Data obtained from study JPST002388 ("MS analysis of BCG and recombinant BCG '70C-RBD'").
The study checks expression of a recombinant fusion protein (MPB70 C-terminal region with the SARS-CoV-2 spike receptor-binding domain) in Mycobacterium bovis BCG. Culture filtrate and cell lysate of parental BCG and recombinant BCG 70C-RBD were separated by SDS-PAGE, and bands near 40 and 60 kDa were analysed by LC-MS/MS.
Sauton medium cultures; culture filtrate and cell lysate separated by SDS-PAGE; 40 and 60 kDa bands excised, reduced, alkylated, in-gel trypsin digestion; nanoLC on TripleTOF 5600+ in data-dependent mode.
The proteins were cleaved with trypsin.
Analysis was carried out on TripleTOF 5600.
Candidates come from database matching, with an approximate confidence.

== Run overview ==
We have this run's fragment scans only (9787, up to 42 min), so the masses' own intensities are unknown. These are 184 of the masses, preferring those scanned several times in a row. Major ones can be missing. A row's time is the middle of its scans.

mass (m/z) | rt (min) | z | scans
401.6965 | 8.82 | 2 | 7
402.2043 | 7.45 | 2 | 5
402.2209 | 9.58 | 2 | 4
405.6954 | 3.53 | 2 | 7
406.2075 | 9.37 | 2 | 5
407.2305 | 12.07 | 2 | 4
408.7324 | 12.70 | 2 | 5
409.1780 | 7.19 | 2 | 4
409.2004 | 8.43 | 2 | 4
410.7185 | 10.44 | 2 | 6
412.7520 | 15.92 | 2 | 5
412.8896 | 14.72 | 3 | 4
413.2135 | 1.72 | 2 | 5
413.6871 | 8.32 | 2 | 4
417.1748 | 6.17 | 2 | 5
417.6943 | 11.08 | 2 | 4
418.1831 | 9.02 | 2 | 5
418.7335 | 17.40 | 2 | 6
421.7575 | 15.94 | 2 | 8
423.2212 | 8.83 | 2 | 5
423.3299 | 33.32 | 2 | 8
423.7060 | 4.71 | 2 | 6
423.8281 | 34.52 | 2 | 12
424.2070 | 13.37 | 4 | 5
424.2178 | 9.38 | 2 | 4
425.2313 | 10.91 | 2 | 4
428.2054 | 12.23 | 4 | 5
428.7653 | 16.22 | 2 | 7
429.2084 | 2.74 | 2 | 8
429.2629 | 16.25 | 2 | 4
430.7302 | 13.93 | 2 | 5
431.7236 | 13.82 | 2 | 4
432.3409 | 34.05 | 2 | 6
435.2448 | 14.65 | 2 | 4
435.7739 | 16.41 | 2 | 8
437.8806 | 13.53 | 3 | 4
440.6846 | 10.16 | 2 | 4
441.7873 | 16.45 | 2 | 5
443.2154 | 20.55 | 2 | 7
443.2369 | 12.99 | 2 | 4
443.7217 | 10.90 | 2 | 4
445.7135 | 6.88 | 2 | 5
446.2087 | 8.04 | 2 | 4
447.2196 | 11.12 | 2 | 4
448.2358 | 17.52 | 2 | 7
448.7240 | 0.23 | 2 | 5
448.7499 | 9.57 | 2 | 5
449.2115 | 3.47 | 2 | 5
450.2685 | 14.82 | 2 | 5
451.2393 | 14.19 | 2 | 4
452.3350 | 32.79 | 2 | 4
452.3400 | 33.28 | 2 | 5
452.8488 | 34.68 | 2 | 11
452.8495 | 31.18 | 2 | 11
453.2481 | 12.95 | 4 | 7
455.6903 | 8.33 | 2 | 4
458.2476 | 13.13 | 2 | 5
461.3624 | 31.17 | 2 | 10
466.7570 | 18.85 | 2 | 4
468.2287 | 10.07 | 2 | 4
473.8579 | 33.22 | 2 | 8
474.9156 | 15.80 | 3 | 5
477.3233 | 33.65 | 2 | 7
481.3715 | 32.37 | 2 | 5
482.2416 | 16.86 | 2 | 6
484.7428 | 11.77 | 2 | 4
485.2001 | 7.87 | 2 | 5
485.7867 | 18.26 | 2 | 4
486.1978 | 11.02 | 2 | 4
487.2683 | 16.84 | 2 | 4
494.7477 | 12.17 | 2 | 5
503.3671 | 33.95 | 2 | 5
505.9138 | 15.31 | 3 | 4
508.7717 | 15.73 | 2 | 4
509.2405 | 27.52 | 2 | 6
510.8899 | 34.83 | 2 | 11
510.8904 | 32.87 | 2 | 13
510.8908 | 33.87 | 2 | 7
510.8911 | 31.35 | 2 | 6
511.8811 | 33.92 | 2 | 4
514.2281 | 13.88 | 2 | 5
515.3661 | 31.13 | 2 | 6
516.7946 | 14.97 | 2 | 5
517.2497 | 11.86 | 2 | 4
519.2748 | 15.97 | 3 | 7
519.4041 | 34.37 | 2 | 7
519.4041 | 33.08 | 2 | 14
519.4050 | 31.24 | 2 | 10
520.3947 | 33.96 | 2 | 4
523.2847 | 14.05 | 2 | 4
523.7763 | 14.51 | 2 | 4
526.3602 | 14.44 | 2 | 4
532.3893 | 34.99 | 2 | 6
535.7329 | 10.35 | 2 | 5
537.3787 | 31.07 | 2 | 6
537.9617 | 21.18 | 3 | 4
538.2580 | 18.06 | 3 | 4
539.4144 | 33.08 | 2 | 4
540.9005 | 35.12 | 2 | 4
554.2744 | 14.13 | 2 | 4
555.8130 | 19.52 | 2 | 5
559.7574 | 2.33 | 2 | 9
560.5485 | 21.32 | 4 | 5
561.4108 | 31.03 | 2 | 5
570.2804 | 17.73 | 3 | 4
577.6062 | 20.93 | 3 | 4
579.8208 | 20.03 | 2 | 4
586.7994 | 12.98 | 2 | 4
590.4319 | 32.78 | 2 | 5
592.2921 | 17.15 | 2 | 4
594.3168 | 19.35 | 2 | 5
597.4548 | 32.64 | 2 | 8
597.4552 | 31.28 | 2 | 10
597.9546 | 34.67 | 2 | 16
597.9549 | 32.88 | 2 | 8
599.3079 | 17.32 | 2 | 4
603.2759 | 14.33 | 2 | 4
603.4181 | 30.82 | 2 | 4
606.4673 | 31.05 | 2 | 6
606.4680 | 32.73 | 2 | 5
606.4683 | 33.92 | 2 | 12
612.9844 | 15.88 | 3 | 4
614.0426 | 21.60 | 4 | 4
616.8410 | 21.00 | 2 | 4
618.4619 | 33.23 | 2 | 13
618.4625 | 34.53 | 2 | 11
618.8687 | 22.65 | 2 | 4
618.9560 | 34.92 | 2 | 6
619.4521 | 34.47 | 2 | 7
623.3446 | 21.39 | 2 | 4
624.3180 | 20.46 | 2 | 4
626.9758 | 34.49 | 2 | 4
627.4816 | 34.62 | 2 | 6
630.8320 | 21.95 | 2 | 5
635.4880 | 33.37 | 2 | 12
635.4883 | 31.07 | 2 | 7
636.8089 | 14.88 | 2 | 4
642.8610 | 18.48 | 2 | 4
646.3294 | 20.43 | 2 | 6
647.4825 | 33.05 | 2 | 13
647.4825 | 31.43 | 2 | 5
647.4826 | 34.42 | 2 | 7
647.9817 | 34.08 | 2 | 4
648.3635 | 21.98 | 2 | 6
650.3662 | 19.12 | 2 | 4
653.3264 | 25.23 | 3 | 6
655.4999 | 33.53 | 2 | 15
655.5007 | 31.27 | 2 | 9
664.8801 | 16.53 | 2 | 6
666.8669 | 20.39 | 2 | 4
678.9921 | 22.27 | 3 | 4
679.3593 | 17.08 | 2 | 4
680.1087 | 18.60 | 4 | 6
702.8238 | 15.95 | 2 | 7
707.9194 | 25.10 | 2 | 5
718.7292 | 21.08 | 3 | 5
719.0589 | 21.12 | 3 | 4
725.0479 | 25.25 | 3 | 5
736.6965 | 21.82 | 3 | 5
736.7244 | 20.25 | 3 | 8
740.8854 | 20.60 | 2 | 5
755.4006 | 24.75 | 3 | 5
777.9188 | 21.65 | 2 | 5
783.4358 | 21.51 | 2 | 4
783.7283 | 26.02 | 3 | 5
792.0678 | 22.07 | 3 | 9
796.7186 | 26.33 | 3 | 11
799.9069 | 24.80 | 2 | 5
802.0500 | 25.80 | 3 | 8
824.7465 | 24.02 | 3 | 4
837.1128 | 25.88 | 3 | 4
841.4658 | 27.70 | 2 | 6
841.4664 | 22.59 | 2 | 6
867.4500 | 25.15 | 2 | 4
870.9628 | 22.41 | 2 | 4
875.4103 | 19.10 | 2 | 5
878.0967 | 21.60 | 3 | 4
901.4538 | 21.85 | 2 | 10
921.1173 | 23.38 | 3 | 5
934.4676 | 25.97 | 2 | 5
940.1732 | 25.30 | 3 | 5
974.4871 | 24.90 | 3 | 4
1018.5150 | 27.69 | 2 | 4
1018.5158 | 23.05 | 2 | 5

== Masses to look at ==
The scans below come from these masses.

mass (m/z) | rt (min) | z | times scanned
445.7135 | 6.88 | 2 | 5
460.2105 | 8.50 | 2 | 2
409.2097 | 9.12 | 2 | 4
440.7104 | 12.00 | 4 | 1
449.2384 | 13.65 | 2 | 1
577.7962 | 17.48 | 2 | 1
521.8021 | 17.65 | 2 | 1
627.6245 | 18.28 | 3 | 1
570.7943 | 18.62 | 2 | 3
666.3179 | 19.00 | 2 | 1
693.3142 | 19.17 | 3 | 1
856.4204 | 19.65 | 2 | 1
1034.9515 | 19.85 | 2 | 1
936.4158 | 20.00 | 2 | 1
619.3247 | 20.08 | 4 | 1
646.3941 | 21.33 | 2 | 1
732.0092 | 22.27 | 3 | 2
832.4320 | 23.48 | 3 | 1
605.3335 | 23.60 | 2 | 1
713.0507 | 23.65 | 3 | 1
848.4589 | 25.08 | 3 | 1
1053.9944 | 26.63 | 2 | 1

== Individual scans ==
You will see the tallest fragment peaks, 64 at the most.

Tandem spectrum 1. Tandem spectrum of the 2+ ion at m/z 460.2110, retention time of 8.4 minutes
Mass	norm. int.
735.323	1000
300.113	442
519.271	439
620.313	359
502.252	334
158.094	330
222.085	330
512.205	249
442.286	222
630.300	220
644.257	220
Candidates:
1) SPDTQDTR: 99%
Fragment assignments:
m/z 158.09: y1-NH3
m/z 300.11: b3
m/z 512.21: b5-NH3
m/z 519.27: y4
m/z 620.31: y5
m/z 644.26: b6
m/z 735.32: y6

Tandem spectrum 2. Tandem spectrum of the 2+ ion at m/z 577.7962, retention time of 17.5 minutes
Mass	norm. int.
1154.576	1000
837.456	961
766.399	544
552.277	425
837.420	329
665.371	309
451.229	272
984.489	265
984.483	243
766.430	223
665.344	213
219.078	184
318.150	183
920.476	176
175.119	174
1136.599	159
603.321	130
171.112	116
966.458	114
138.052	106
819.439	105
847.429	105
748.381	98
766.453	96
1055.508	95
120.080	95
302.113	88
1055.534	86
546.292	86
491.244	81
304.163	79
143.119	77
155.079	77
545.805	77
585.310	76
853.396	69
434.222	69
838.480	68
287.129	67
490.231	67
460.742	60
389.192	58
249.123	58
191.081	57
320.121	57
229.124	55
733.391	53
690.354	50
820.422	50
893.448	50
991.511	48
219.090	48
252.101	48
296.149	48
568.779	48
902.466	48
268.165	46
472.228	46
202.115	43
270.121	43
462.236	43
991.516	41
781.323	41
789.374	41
Candidates:
1) VAM(+15.99)ATLTFER: 99%
Fragment assignments:
m/z 120.08: imm F
m/z 143.12: a2
m/z 171.11: b2
m/z 175.12: y1
m/z 191.08: AM(+15.99)-CO internal
m/z 219.08: AM(+15.99) internal
m/z 249.12: TF internal
m/z 287.13: y2-NH3
m/z 304.16: y2
m/z 318.15: b3
m/z 389.19: b4
m/z 451.23: y3
m/z 462.24: a5
m/z 472.23: b5-H2O
m/z 490.23: b5
m/z 491.24: LTFE internal
m/z 545.81: parent-CH4SO++
m/z 552.28: y4
m/z 568.78: parent-H2O++
m/z 585.31: b6-H2O
m/z 603.32: b6
m/z 665.37: y5
m/z 748.38: y6-H2O
m/z 766.40: y6
m/z 819.44: y7-H2O
m/z 820.42: y7-NH3
m/z 837.46: y7
m/z 920.48: y8-CH4SO
m/z 966.46: y8-H2O
m/z 984.48: y8
m/z 991.52: y9-CH4SO
m/z 1055.51: y9
m/z 1154.58: parent

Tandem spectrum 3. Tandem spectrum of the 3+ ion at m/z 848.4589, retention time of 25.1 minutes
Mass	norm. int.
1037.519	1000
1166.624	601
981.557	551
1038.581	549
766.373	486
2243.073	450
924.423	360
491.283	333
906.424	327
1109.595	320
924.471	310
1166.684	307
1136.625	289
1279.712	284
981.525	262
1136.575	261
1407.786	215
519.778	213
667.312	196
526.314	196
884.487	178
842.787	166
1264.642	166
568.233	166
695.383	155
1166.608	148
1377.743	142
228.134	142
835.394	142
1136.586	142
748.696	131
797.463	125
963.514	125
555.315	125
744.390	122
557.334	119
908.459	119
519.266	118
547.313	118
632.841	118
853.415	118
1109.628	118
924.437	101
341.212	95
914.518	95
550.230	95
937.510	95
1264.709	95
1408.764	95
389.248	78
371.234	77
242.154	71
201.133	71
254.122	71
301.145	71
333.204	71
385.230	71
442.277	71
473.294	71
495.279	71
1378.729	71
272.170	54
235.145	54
Candidates:
1) SLDHDVVSALVQLGAGPSSLAHTIR: 99%
Fragment assignments:
m/z 228.13: VQ internal
m/z 242.15: QL internal
m/z 341.21: LVQ internal
m/z 371.23: y3-H2O
m/z 389.25: y3
m/z 491.28: y9++
m/z 519.27: b10++
m/z 519.78: y10++
m/z 526.31: y4
m/z 550.23: b5-H2O
m/z 555.32: y11++
m/z 568.23: b5
m/z 632.84: b12++
m/z 667.31: b6
m/z 695.38: y14-H2O++
m/z 744.39: b15-H2O++
m/z 766.37: b7
m/z 797.46: y7
m/z 835.39: b8-H2O
m/z 842.79: parent-NH3+++
m/z 853.42: b8
m/z 884.49: y8
m/z 906.42: b9-H2O
m/z 908.46: b19-H2O++
m/z 924.44: b9
m/z 963.51: y9-H2O
m/z 981.56: y9
m/z 1037.52: b10
m/z 1038.58: y10
m/z 1109.60: y11
m/z 1136.59: b11
m/z 1166.62: y12
m/z 1264.64: b12
m/z 1279.71: y13
m/z 1377.74: b13
m/z 1378.73: b13 iso1
m/z 1407.79: y14

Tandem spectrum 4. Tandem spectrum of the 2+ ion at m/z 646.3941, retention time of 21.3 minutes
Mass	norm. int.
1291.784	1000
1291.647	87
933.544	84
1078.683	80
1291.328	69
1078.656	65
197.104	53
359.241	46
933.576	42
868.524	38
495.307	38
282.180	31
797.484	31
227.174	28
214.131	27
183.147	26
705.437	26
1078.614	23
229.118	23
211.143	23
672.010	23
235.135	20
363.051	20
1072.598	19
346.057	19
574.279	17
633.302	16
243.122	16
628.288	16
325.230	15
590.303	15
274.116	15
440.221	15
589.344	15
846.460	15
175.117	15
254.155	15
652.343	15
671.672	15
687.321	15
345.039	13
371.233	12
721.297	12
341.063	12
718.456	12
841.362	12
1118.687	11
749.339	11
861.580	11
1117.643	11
Candidates:
1) GRPIAPLLDALR: 99%
Fragment assignments:
m/z 175.12: y1
m/z 197.10: b2-NH3
m/z 214.13: b2
m/z 359.24: y3
m/z 495.31: b5
m/z 705.44: b7
m/z 797.48: y7
m/z 868.52: y8
m/z 933.54: b9
m/z 1078.66: y10
m/z 1117.64: b11
m/z 1291.78: parent

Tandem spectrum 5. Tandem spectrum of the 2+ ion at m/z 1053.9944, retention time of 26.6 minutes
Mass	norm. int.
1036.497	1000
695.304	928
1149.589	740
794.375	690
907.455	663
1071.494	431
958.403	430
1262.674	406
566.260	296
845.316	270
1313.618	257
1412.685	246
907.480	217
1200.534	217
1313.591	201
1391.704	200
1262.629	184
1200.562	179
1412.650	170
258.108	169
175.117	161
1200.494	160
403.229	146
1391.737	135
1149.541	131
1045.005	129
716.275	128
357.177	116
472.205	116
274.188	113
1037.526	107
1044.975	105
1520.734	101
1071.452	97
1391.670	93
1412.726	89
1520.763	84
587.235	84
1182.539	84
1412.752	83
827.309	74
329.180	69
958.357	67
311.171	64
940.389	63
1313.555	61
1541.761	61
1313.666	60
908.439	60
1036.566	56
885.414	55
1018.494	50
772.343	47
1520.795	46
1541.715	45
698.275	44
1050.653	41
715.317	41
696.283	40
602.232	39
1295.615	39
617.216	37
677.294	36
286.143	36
Candidates:
1) ADAVDDEELLELVEM(+31.99)EVR: 90%
Fragment assignments:
m/z 175.12: y1
m/z 258.11: b3
m/z 274.19: y2
m/z 286.14: DAV internal
m/z 329.18: a4
m/z 357.18: b4
m/z 403.23: y3
m/z 472.21: b5
m/z 566.26: y4
m/z 587.24: b6
m/z 677.29: y5-H2O
m/z 695.30: y5
m/z 698.28: b7-H2O
m/z 716.28: b7
m/z 794.38: y6
m/z 827.31: b8-H2O
m/z 845.32: b8
m/z 907.46: y7
m/z 940.39: b9-H2O
m/z 958.40: b9
m/z 1018.49: y17++
m/z 1036.50: y8
m/z 1044.98: parent-H2O++
m/z 1071.49: b10
m/z 1149.59: y9
m/z 1182.54: b11-H2O
m/z 1200.53: b11
m/z 1262.67: y10
m/z 1295.62: b12-H2O
m/z 1313.62: b12
m/z 1391.70: y11
m/z 1412.69: b13
m/z 1520.76: y12
m/z 1541.72: b14

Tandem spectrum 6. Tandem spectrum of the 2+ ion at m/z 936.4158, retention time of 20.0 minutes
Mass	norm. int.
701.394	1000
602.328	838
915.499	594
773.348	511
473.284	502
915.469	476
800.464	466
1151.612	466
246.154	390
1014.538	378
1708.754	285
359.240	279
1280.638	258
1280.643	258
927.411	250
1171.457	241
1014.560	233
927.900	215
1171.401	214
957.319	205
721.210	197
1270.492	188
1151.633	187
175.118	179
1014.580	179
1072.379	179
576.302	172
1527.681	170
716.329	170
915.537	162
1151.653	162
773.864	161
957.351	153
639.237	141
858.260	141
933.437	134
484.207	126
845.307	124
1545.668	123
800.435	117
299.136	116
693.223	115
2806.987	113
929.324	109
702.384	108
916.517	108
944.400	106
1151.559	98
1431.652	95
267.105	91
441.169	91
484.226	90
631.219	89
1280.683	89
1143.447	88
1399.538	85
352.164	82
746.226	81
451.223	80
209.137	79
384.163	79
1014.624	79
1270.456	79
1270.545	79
Candidates:
1) YYGGC(+47.98)EHVDVVENLAR: 90%
Fragment assignments:
m/z 175.12: y1
m/z 246.15: y2
m/z 267.11: EH internal
m/z 299.14: a2
m/z 352.16: HVD internal
m/z 359.24: y3
m/z 384.16: b3
m/z 441.17: b4
m/z 451.22: HVDV internal
m/z 473.28: y4
m/z 576.30: y10++
m/z 602.33: y5
m/z 693.22: a6
m/z 701.39: y6
m/z 716.33: y12++
m/z 721.21: b6
m/z 773.35: y14++
m/z 800.46: y7
m/z 858.26: b7
m/z 915.50: y8
m/z 916.52: y8 iso1
m/z 927.41: parent-H2O++
m/z 927.90: parent-NH3++
m/z 957.35: b8
m/z 1014.56: y9
m/z 1072.38: b9
m/z 1143.45: a10
m/z 1151.61: y10
m/z 1171.46: b10
m/z 1270.49: b11
m/z 1280.64: y11
m/z 1399.54: b12
m/z 1431.65: y12
m/z 1527.68: y14-H2O
m/z 1545.67: y14
m/z 1708.75: y15

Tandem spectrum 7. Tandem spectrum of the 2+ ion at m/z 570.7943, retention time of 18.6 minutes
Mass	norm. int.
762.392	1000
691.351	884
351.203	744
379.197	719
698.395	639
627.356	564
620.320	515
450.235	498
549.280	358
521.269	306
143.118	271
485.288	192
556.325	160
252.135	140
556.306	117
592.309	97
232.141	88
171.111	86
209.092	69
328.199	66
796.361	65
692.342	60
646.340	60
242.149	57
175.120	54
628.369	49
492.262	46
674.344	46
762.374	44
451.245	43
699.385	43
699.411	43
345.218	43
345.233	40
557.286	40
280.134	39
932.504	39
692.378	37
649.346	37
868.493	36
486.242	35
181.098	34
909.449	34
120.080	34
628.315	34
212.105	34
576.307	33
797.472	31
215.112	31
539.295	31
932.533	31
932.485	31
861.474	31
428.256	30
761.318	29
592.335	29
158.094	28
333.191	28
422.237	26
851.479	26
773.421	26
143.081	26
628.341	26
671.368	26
Candidates:
1) AHGIAAAC(+57.02)TLR: 90%
Fragment assignments:
m/z 143.08: AA internal
m/z 143.12: GI-CO internal
m/z 158.09: y1-NH3
m/z 171.11: GI internal
m/z 175.12: y1
m/z 242.15: GIA internal
m/z 252.14: b6-H2O++
m/z 379.20: b4
m/z 450.24: b5
m/z 451.25: b5 iso1
m/z 521.27: b6
m/z 549.28: y4
m/z 592.31: b7
m/z 620.32: y5
m/z 674.34: y6-NH3
m/z 691.35: y6
m/z 762.39: y7
m/z 932.50: y9

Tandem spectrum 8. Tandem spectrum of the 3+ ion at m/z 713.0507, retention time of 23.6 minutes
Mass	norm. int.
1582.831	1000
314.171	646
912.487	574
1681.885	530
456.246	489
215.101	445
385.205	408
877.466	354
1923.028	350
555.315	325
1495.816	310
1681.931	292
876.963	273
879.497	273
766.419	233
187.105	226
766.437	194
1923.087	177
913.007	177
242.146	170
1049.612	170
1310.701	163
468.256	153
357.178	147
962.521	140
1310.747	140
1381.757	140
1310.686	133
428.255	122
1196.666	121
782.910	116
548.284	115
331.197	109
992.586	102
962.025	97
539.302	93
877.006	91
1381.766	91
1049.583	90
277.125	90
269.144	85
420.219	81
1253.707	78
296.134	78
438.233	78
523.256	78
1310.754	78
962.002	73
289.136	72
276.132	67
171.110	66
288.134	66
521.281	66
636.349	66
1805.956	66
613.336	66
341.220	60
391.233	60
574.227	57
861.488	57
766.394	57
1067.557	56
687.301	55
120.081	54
Candidates:
1) DVVAAVSNAGGFGILGAVAHSPK: 99%
Fragment assignments:
m/z 120.08: imm F
m/z 171.11: VA internal
m/z 187.11: a2
m/z 215.10: b2
m/z 242.15: VAA internal
m/z 296.13: AHS internal
m/z 314.17: b3
m/z 331.20: y3
m/z 341.22: VVAA internal
m/z 385.21: b4
m/z 428.26: a5
m/z 438.23: b5-H2O
m/z 456.25: b5
m/z 468.26: y4
m/z 521.28: y5-H2O
m/z 539.30: y5
m/z 555.32: b6
m/z 766.42: y8
m/z 782.91: y17-H2O++
m/z 861.49: y9-H2O
m/z 876.96: y19++
m/z 877.47: y19++ iso1
m/z 879.50: y9
m/z 912.49: y20++
m/z 962.03: y21++
m/z 962.52: y21++ iso1
m/z 992.59: y10
m/z 1049.61: y11
m/z 1196.67: y12
m/z 1253.71: y13
m/z 1310.70: y14
m/z 1381.76: y15
m/z 1495.82: y16
m/z 1582.83: y17
m/z 1681.89: y18
m/z 1805.96: y20-H2O
m/z 1923.03: y21

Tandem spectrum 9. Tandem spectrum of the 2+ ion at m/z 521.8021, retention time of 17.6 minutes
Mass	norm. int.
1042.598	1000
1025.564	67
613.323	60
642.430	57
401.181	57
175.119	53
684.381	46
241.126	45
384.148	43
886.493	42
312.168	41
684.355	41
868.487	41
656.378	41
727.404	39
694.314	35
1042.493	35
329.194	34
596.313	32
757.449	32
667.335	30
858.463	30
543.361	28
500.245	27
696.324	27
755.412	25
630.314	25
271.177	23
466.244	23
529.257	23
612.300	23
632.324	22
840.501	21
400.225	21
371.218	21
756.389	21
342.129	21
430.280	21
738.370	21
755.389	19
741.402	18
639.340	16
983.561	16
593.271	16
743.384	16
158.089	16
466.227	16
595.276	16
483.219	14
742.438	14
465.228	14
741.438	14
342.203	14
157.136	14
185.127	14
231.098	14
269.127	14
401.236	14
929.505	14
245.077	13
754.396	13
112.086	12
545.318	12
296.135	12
Candidates:
1) REDVLAALR: 99%
Fragment assignments:
m/z 112.09: imm R-NH3
m/z 158.09: y1-NH3
m/z 175.12: y1
m/z 269.13: b2-NH3
m/z 271.18: y2-NH3
m/z 342.20: y3-NH3
m/z 384.15: b3-NH3
m/z 401.18: b3
m/z 430.28: y4
m/z 483.22: b4-NH3
m/z 500.25: b4
m/z 543.36: y5
m/z 596.31: b5-NH3
m/z 613.32: b5
m/z 642.43: y6
m/z 656.38: a6
m/z 667.34: b6-NH3
m/z 684.36: b6
m/z 727.40: a7
m/z 738.37: b7-NH3
m/z 755.41: b7
m/z 757.45: y7
m/z 840.50: a8
m/z 868.49: b8
m/z 886.49: y8
m/z 1042.60: parent

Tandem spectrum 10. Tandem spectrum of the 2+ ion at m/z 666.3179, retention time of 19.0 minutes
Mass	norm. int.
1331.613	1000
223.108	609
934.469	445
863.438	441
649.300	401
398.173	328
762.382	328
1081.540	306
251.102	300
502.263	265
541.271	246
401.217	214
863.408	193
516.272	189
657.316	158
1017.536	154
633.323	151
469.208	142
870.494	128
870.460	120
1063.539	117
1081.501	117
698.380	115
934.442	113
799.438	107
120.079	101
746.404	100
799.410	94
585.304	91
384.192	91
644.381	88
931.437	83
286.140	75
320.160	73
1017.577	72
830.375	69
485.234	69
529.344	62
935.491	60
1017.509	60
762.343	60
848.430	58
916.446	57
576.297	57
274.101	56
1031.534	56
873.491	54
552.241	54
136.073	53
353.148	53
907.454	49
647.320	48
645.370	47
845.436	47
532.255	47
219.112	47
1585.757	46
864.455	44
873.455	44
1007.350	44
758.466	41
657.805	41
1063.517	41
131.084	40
Candidates:
1) SYFATLM(+15.99)TPER: 99%
Fragment assignments:
m/z 120.08: imm F
m/z 136.07: imm Y
m/z 219.11: FA internal
m/z 223.11: a2
m/z 251.10: b2
m/z 320.16: FAT internal
m/z 384.19: y3-NH3
m/z 398.17: b3
m/z 401.22: y3
m/z 469.21: b4
m/z 485.23: y4-NH3
m/z 502.26: y4
m/z 541.27: y9++
m/z 552.24: b5-H2O
m/z 585.30: y5-CH4SO
m/z 649.30: y5
m/z 657.32: parent-H2O++
m/z 657.81: parent-NH3++
m/z 698.38: y6-CH4SO
m/z 762.38: y6
m/z 799.44: y7-CH4SO
m/z 830.38: b7
m/z 845.44: y7-H2O
m/z 863.44: y7
m/z 864.46: y7 iso1
m/z 870.46: y8-CH4SO
m/z 916.45: y8-H2O
m/z 931.44: b8
m/z 934.47: y8
m/z 1017.54: y9-CH4SO
m/z 1063.52: y9-H2O
m/z 1081.54: y9

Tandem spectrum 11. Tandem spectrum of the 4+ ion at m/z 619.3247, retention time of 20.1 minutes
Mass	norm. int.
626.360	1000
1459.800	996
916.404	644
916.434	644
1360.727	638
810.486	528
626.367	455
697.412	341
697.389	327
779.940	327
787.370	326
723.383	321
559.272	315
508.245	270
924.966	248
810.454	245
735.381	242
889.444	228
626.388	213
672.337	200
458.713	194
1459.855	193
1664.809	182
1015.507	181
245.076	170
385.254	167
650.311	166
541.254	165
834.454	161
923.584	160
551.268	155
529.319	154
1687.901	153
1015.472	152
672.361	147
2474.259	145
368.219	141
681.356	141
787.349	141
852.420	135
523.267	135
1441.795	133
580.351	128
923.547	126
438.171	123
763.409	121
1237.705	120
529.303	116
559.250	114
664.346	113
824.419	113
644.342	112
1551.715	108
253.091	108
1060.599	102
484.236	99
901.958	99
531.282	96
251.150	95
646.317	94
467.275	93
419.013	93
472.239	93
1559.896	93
Candidates:
1) M(+15.99)RPASLDEVVGQDHLLAPGSPLR: 99%
Fragment assignments:
m/z 245.08: DE internal
m/z 251.15: HL internal
m/z 253.09: DH internal
m/z 368.22: y3-NH3
m/z 385.25: y3
m/z 438.17: GQDH internal
m/z 458.71: b8++
m/z 472.24: b4
m/z 484.24: PASLD internal
m/z 508.25: b9++
m/z 529.30: y5
m/z 541.25: b5-H2O
m/z 559.27: b5
m/z 626.36: y6
m/z 650.31: b12++
m/z 672.36: b6
m/z 697.39: y7
m/z 723.38: b7-CH4SO
m/z 779.94: y15++
m/z 787.37: b7
m/z 810.49: y8
m/z 824.42: b15-NH3++
m/z 852.42: b8-CH4SO
m/z 889.44: b16++
m/z 901.96: y17++
m/z 916.40: b8
m/z 916.43: b17-NH3++
m/z 923.58: y9
m/z 924.97: b17++
m/z 1015.47: b9
m/z 1060.60: y10
m/z 1360.73: y13
m/z 1441.80: y14-H2O
m/z 1459.80: y14
m/z 1551.72: b14
m/z 1664.81: b15
m/z 1687.90: y16
m/z 2474.26: parent

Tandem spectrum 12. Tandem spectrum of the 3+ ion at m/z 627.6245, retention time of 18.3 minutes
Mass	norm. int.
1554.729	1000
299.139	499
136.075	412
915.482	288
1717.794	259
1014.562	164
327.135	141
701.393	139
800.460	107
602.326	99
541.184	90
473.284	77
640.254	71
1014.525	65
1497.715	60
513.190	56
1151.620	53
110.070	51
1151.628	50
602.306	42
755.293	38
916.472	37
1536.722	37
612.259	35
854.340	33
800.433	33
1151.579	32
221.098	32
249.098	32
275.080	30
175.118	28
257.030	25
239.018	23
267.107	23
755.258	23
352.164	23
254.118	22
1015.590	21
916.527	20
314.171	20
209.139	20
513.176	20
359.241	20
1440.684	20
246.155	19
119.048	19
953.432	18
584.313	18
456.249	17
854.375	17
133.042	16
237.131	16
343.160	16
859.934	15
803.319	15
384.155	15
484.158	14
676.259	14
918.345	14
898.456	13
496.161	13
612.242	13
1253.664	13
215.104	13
Relative to scan 6, the neutral mass is about 9.03 Da heavier. The peaks in common include that scan's y3, y4, y5, y6, y7, y8, y9 and y10. Moved by the same mass: scan 6's y12 to 1440.68, y14 to 1554.73, y15 to 1717.79.
Candidates:
1) YYGGC(+57.02)EHVDVVENLAR: 99%
Fragment assignments:
m/z 110.07: imm H
m/z 133.04: imm C(cam)
m/z 136.08: imm Y
m/z 175.12: y1
m/z 209.14: HV-CO internal
m/z 215.10: VD internal
m/z 237.13: HV internal
m/z 246.16: y2
m/z 249.10: EH-H2O internal
m/z 267.11: EH internal
m/z 275.08: GGC(+57.02) internal
m/z 299.14: a2
m/z 314.17: VDV internal
m/z 327.14: b2
m/z 343.16: VEN internal
m/z 352.16: HVD internal
m/z 359.24: y3
m/z 384.16: b3
m/z 456.25: y4-NH3
m/z 473.28: y4
m/z 484.16: GC(+57.02)EH internal
m/z 584.31: y5-H2O
m/z 602.33: y5
m/z 701.39: y6
m/z 800.46: y7
m/z 898.46: y8-NH3
m/z 915.48: y8
m/z 916.47: y8 iso1
m/z 1014.56: y9
m/z 1151.62: y10
m/z 1440.68: y12
m/z 1497.72: y13
m/z 1536.72: y14-H2O
m/z 1554.73: y14
m/z 1717.79: y15

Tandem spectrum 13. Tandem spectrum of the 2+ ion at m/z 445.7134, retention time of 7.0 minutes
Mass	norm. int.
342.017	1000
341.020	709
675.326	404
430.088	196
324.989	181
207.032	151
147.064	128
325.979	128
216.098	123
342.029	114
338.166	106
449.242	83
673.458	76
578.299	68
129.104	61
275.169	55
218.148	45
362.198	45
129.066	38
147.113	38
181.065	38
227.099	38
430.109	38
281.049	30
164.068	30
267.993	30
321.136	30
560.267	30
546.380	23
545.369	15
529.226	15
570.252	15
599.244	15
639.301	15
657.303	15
Candidates:
1) TNPESSGAK: 99%
Fragment assignments:
m/z 129.10: y1-H2O
m/z 147.11: y1
m/z 216.10: b2
m/z 218.15: y2
m/z 275.17: y3
m/z 338.17: y7++
m/z 362.20: y4
m/z 449.24: y5
m/z 529.23: b5
m/z 560.27: y6-H2O
m/z 599.24: b6-NH3
m/z 657.30: y7-H2O
m/z 675.33: y7

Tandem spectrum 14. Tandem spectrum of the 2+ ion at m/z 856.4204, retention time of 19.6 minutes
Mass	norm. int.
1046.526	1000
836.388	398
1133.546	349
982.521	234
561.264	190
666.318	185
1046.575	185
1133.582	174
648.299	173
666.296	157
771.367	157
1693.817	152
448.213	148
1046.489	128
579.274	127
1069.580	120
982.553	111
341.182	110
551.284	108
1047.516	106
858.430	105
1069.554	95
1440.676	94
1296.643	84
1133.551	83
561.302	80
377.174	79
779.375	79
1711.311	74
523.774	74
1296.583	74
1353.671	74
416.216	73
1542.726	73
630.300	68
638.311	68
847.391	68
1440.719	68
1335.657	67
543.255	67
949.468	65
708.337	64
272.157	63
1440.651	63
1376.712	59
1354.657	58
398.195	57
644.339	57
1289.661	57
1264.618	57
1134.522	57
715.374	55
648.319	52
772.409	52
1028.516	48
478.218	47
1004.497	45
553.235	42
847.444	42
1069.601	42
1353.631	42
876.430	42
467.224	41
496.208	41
Candidates:
1) GLTSGYSPLGAM(+15.99)IASDR: 99%
Fragment assignments:
m/z 272.16: b3
m/z 341.18: b4-H2O
m/z 377.17: y3
m/z 398.20: b5-H2O
m/z 416.22: b5
m/z 448.21: y4
m/z 523.77: y10++
m/z 551.28: a6
m/z 561.26: b6-H2O
m/z 561.30: y5
m/z 579.27: b6
m/z 638.31: a7
m/z 644.34: y6-CH4SO
m/z 648.30: b7-H2O
m/z 666.32: b7
m/z 708.34: y6
m/z 715.37: y7-CH4SO
m/z 771.37: y15++
m/z 779.38: y7
m/z 836.39: y8
m/z 847.39: parent-H2O++
m/z 858.43: b9-H2O
m/z 876.43: b9
m/z 949.47: y9
m/z 982.52: y10-CH4SO
m/z 1004.50: b11
m/z 1028.52: y10-H2O
m/z 1046.53: y10
m/z 1047.52: y10 iso1
m/z 1069.55: y11-CH4SO
m/z 1133.55: b12-H2O
m/z 1133.55: y11
m/z 1264.62: b13
m/z 1296.64: y12
m/z 1335.66: b14
m/z 1353.63: y13
m/z 1354.66: y13 iso1
m/z 1440.68: y14

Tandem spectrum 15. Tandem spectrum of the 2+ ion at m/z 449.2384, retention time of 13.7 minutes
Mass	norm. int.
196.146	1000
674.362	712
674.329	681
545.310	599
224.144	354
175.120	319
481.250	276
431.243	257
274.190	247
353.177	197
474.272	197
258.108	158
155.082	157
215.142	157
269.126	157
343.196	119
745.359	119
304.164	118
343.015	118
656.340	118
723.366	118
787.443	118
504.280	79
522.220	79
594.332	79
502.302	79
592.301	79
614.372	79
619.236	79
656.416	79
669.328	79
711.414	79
Candidates: no confident match

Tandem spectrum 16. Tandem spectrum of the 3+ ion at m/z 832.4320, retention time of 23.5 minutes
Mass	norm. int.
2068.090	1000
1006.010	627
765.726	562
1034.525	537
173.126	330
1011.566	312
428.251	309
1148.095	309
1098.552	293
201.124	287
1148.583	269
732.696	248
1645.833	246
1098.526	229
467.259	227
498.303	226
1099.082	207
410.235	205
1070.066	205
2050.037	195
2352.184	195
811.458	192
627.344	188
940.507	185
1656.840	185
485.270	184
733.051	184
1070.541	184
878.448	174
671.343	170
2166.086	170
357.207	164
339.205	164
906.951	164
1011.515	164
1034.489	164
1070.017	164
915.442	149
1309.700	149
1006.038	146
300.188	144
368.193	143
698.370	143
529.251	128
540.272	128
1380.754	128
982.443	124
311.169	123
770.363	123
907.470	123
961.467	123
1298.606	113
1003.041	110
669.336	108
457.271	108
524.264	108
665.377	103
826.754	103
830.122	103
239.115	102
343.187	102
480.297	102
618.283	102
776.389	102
Candidates:
1) TVVGAGPTGVEM(+15.99)AGQIAELAEHTLK: 99%
Fragment assignments:
m/z 173.13: a2
m/z 201.12: b2
m/z 239.12: HT internal
m/z 300.19: b3
m/z 339.21: b4-H2O
m/z 357.21: b4
m/z 410.24: b5-H2O
m/z 428.25: b5
m/z 457.27: a6
m/z 467.26: b6-H2O
m/z 480.30: y4-H2O
m/z 485.27: b6
m/z 498.30: y4
m/z 627.34: y5
m/z 665.38: b8-H2O
m/z 698.37: y6
m/z 732.70: y22+++
m/z 765.73: y23+++
m/z 811.46: y7
m/z 826.75: parent-NH3+++
m/z 878.45: y16++
m/z 906.95: y17++
m/z 940.51: y8
m/z 1006.01: y19++
m/z 1011.57: y9
m/z 1034.53: y20++
m/z 1070.02: y21++
m/z 1098.55: y22++
m/z 1148.10: y23++
m/z 1148.58: y23++ iso1
m/z 1309.70: y12
m/z 1380.75: y13
m/z 1656.84: y15
m/z 2050.04: y20-H2O
m/z 2068.09: y20

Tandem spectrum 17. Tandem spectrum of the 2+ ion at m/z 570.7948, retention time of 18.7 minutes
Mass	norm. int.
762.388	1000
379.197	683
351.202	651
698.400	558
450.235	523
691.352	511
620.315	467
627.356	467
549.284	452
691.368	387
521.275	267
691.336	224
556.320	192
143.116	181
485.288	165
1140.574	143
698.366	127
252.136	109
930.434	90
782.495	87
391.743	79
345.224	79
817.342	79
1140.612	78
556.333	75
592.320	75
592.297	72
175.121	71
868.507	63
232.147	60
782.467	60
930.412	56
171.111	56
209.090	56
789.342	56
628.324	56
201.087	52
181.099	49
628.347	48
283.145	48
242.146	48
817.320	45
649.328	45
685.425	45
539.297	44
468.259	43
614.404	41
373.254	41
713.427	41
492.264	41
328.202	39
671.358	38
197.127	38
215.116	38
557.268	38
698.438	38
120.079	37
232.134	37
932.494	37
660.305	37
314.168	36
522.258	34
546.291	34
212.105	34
The same precursor as scan 7 and at about the same time. Recurring here: scan 7's b6, b7, y1, y4, y5, y6, y7 and y9.
Candidates:
1) AHGIAAAC(+57.02)TLR: 90%
Fragment assignments:
m/z 143.12: GI-CO internal
m/z 171.11: GI internal
m/z 175.12: y1
m/z 242.15: GIA internal
m/z 252.14: b6-H2O++
m/z 379.20: b4
m/z 450.24: b5
m/z 521.28: b6
m/z 549.28: y4
m/z 592.32: b7
m/z 620.32: y5
m/z 691.35: y6
m/z 762.39: y7
m/z 932.49: y9
m/z 1140.57: parent

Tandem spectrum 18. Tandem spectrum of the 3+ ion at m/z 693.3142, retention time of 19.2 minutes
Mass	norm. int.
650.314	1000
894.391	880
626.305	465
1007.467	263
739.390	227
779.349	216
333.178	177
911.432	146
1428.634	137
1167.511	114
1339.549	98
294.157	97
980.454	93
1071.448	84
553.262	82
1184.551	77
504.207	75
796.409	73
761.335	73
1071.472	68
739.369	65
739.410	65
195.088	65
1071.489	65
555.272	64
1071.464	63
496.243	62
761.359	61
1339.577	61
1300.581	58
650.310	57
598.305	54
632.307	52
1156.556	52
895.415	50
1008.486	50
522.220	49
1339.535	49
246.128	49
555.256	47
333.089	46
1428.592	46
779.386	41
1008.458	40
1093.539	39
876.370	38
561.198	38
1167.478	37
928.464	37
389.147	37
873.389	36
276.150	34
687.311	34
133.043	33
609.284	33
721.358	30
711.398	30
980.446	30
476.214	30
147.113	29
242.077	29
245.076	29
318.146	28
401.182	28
Candidates:
1) GHVFNALGDC(+57.02)LDEPGYGEK: 99%
Fragment assignments:
m/z 133.04: imm C(cam)
m/z 147.11: y1
m/z 195.09: b2
m/z 245.08: DE internal
m/z 276.15: y2
m/z 294.16: b3
m/z 318.15: PGY internal
m/z 333.09: GDC(+57.02) internal
m/z 333.18: y3
m/z 389.15: DC(+57.02)L internal
m/z 496.24: y4
m/z 504.21: PGYGE internal
m/z 553.26: y5
m/z 555.27: b5
m/z 598.31: a6
m/z 609.28: b6-NH3
m/z 626.31: b6
m/z 632.31: y6-H2O
m/z 650.31: y6
m/z 687.31: parent-H2O+++
m/z 711.40: a7
m/z 739.39: b7
m/z 761.34: y7-H2O
m/z 779.35: y7
m/z 779.39: b8-NH3
m/z 796.41: b8
m/z 873.39: b16++
m/z 876.37: y8-H2O
m/z 894.39: y8
m/z 911.43: b9
m/z 1007.47: y9
m/z 1008.46: y9 iso1
m/z 1008.49: y9 iso1
m/z 1071.46: b10
m/z 1156.56: a11
m/z 1167.51: y10
m/z 1184.55: b11
m/z 1339.55: y12
m/z 1428.63: b13

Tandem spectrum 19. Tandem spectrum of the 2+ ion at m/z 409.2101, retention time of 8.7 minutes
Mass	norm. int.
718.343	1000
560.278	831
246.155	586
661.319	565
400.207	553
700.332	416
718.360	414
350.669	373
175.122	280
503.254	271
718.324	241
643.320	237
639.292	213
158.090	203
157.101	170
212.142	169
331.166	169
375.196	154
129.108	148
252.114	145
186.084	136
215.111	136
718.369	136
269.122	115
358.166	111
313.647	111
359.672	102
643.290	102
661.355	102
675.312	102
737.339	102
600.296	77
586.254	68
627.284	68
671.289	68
Candidates:
1) VGTGQEAR: 99%
Fragment assignments:
m/z 157.10: b2
m/z 158.09: y1-NH3
m/z 175.12: y1
m/z 186.08: GQ internal
m/z 246.16: y2
m/z 331.17: y6++
m/z 350.67: y7-H2O++
m/z 358.17: y3-NH3
m/z 359.67: y7++
m/z 375.20: y3
m/z 400.21: parent-H2O++
m/z 503.25: y4
m/z 560.28: y5
m/z 643.29: b7
m/z 643.32: y6-H2O
m/z 661.32: y6
m/z 700.33: y7-H2O
m/z 718.34: y7

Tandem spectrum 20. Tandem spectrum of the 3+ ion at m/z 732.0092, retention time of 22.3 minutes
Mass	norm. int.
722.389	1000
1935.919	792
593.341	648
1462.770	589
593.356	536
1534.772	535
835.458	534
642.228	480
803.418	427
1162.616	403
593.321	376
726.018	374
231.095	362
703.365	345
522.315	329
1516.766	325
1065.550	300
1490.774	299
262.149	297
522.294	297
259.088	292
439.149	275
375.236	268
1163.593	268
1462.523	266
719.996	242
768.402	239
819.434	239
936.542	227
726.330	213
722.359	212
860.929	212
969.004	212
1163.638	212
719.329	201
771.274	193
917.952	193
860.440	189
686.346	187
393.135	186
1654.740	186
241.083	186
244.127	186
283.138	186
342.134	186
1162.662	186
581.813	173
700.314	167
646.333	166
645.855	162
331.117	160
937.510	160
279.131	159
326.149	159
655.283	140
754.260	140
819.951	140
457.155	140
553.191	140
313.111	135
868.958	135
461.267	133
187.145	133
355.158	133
Candidates:
1) EETDNAEDKPETLEAFLSR: 99%
Fragment assignments:
m/z 231.10: a2
m/z 241.08: b2-H2O
m/z 244.13: DK internal
m/z 259.09: b2
m/z 262.15: y2
m/z 342.13: b3-H2O
m/z 375.24: y3
m/z 457.16: b4-H2O
m/z 522.29: y4
m/z 581.81: y10++
m/z 593.34: y5
m/z 642.23: b6-H2O
m/z 645.86: y11++
m/z 703.37: y12++
m/z 722.39: y6
m/z 726.02: parent-H2O+++
m/z 726.33: parent-NH3+++
m/z 771.27: b7-H2O
m/z 803.42: y14++
m/z 835.46: y7
m/z 860.44: y15++
m/z 860.93: y15++ iso1
m/z 917.95: y16++
m/z 936.54: y8
m/z 1065.55: y9
m/z 1162.62: y10
m/z 1163.64: y10 iso1
m/z 1516.77: y13-H2O
m/z 1534.77: y13
m/z 1654.74: b15-H2O
m/z 1935.92: y17

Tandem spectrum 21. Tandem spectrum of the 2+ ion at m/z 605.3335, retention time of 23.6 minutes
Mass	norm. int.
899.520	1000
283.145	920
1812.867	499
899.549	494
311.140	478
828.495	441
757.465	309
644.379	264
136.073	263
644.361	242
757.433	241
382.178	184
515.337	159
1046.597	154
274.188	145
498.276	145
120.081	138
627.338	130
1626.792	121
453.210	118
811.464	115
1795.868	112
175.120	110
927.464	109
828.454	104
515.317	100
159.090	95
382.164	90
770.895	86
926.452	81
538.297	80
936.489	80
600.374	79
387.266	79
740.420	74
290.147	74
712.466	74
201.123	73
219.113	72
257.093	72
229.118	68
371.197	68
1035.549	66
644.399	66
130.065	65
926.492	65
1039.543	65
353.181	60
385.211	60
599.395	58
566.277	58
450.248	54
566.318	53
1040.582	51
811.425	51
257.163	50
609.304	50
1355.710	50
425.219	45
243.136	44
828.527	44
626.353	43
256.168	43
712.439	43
Candidates:
1) YFAALEQLVR: 99%
Fragment assignments:
m/z 120.08: imm F
m/z 136.07: imm Y
m/z 175.12: y1
m/z 219.11: FA internal
m/z 243.14: LE internal
m/z 256.17: AAL internal
m/z 257.16: y2-NH3
m/z 274.19: y2
m/z 283.15: a2
m/z 290.15: FAA internal
m/z 311.14: b2
m/z 353.18: LEQ-H2O internal
m/z 371.20: LEQ internal
m/z 382.18: b3
m/z 385.21: AALE internal
m/z 387.27: y3
m/z 425.22: a4
m/z 453.21: b4
m/z 515.34: y4
m/z 538.30: a5
m/z 566.32: b5
m/z 626.35: y5-H2O
m/z 627.34: y5-NH3
m/z 644.38: y5
m/z 740.42: y6-NH3
m/z 757.47: y6
m/z 811.46: y7-NH3
m/z 828.50: y7
m/z 899.52: y8
m/z 936.49: b8
m/z 1035.55: b9
m/z 1046.60: y9

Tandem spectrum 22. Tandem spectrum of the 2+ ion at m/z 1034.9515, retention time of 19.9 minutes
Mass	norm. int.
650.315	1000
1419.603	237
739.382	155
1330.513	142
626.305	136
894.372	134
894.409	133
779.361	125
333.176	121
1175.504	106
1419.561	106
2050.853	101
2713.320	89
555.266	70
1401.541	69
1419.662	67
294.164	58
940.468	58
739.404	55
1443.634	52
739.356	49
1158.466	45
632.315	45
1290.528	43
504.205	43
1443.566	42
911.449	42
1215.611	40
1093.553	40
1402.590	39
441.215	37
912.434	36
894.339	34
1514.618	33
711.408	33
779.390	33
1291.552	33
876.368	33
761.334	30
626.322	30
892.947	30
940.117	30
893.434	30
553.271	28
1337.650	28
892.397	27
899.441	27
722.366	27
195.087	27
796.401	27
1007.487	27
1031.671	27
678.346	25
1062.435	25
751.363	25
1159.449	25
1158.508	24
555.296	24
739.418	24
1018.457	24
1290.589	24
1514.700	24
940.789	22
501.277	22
Relative to scan 18, this peptide measures about 9.03 Da lighter. Recurring here: that scan's b8, b9, y3, y5, y6, y7, y8 and y9. Moved by the same mass: scan 18's b10 to 1062.44, b11 to 1175.50, b13 to 1419.60, y10 to 1158.47, y12 to 1330.51.
Candidates:
1) GHVFNALGDC(+47.98)LDEPGYGEK: 90%
Fragment assignments:
m/z 195.09: b2
m/z 294.16: b3
m/z 333.18: y3
m/z 441.22: b4
m/z 504.21: PGYGE internal
m/z 553.27: y5
m/z 555.27: b5
m/z 626.31: b6
m/z 632.32: y6-H2O
m/z 650.32: y6
m/z 722.37: b7-NH3
m/z 739.38: b7
m/z 761.33: y7-H2O
m/z 779.36: y7
m/z 779.39: b8-NH3
m/z 796.40: b8
m/z 876.37: y8-H2O
m/z 893.43: b9-H2O
m/z 894.37: y8
m/z 894.41: b9-NH3
m/z 911.45: b9
m/z 1007.49: y9
m/z 1062.44: b10
m/z 1158.47: y10
m/z 1158.51: b11-NH3
m/z 1175.50: b11
m/z 1290.53: b12
m/z 1291.55: b12 iso1
m/z 1330.51: y12
m/z 1401.54: b13-H2O
m/z 1402.59: b13-NH3
m/z 1419.60: b13
m/z 1443.57: y13
m/z 1514.62: y14

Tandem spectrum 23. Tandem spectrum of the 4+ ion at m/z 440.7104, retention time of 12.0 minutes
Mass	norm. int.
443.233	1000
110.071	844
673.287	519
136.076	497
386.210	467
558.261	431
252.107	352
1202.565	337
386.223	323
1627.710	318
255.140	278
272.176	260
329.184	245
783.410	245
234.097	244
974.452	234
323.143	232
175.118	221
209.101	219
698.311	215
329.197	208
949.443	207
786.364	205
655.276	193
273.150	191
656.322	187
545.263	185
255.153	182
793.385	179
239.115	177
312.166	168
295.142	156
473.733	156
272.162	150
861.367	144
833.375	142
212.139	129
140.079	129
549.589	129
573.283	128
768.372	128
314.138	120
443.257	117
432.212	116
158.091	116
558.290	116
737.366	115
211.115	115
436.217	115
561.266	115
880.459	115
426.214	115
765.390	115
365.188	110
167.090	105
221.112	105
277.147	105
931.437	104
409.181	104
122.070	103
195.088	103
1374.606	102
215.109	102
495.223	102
Candidates:
1) LGGHAHTHYLDN(+0.98)GGGPR: 99%
Fragment assignments:
m/z 110.07: imm H
m/z 136.08: imm Y
m/z 158.09: y1-NH3
m/z 167.09: GH-CO internal
m/z 175.12: y1
m/z 195.09: GH internal
m/z 209.10: HA internal
m/z 211.12: HT-CO internal
m/z 239.12: HT internal
m/z 252.11: GGH internal
m/z 255.14: y2-NH3
m/z 272.18: y2
m/z 312.17: y3-NH3
m/z 323.14: GGHA internal
m/z 329.20: y3
m/z 365.19: b4
m/z 386.21: y4
m/z 426.21: y5-NH3
m/z 436.22: b5
m/z 443.23: y5
m/z 549.59: y16+++
m/z 558.26: y6
m/z 573.28: b6
m/z 655.28: y7-H2O
m/z 656.32: b7-H2O
m/z 673.29: y7
m/z 698.31: y13++
m/z 768.37: y8-H2O
m/z 786.36: y8
m/z 793.39: b16++
m/z 931.44: y9-H2O
m/z 949.44: y9
m/z 974.45: b9
m/z 1202.57: b11
m/z 1374.61: b13

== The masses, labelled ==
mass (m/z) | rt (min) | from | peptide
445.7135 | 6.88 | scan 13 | TNPESSGAK
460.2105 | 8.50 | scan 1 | SPDTQDTR
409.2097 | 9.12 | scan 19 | VGTGQEAR
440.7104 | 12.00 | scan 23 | LGGHAHTHYLDN(+0.98)GGGPR
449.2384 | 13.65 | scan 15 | not assigned
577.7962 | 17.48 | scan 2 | VAM(+15.99)ATLTFER
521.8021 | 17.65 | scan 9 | REDVLAALR
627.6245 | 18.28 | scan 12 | YYGGC(+57.02)EHVDVVENLAR
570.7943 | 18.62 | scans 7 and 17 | AHGIAAAC(+57.02)TLR
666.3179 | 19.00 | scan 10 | SYFATLM(+15.99)TPER
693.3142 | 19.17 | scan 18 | GHVFNALGDC(+57.02)LDEPGYGEK
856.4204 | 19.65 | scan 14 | GLTSGYSPLGAM(+15.99)IASDR
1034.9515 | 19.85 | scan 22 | GHVFNALGDC(+47.98)LDEPGYGEK
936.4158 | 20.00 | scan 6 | YYGGC(+47.98)EHVDVVENLAR
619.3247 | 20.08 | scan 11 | M(+15.99)RPASLDEVVGQDHLLAPGSPLR
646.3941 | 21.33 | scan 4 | GRPIAPLLDALR
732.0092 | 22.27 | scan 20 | EETDNAEDKPETLEAFLSR
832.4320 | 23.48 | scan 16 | TVVGAGPTGVEM(+15.99)AGQIAELAEHTLK
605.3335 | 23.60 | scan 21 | YFAALEQLVR
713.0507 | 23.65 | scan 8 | DVVAAVSNAGGFGILGAVAHSPK
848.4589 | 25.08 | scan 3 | SLDHDVVSALVQLGAGPSSLAHTIR
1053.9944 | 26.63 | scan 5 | ADAVDDEELLELVEM(+31.99)EVR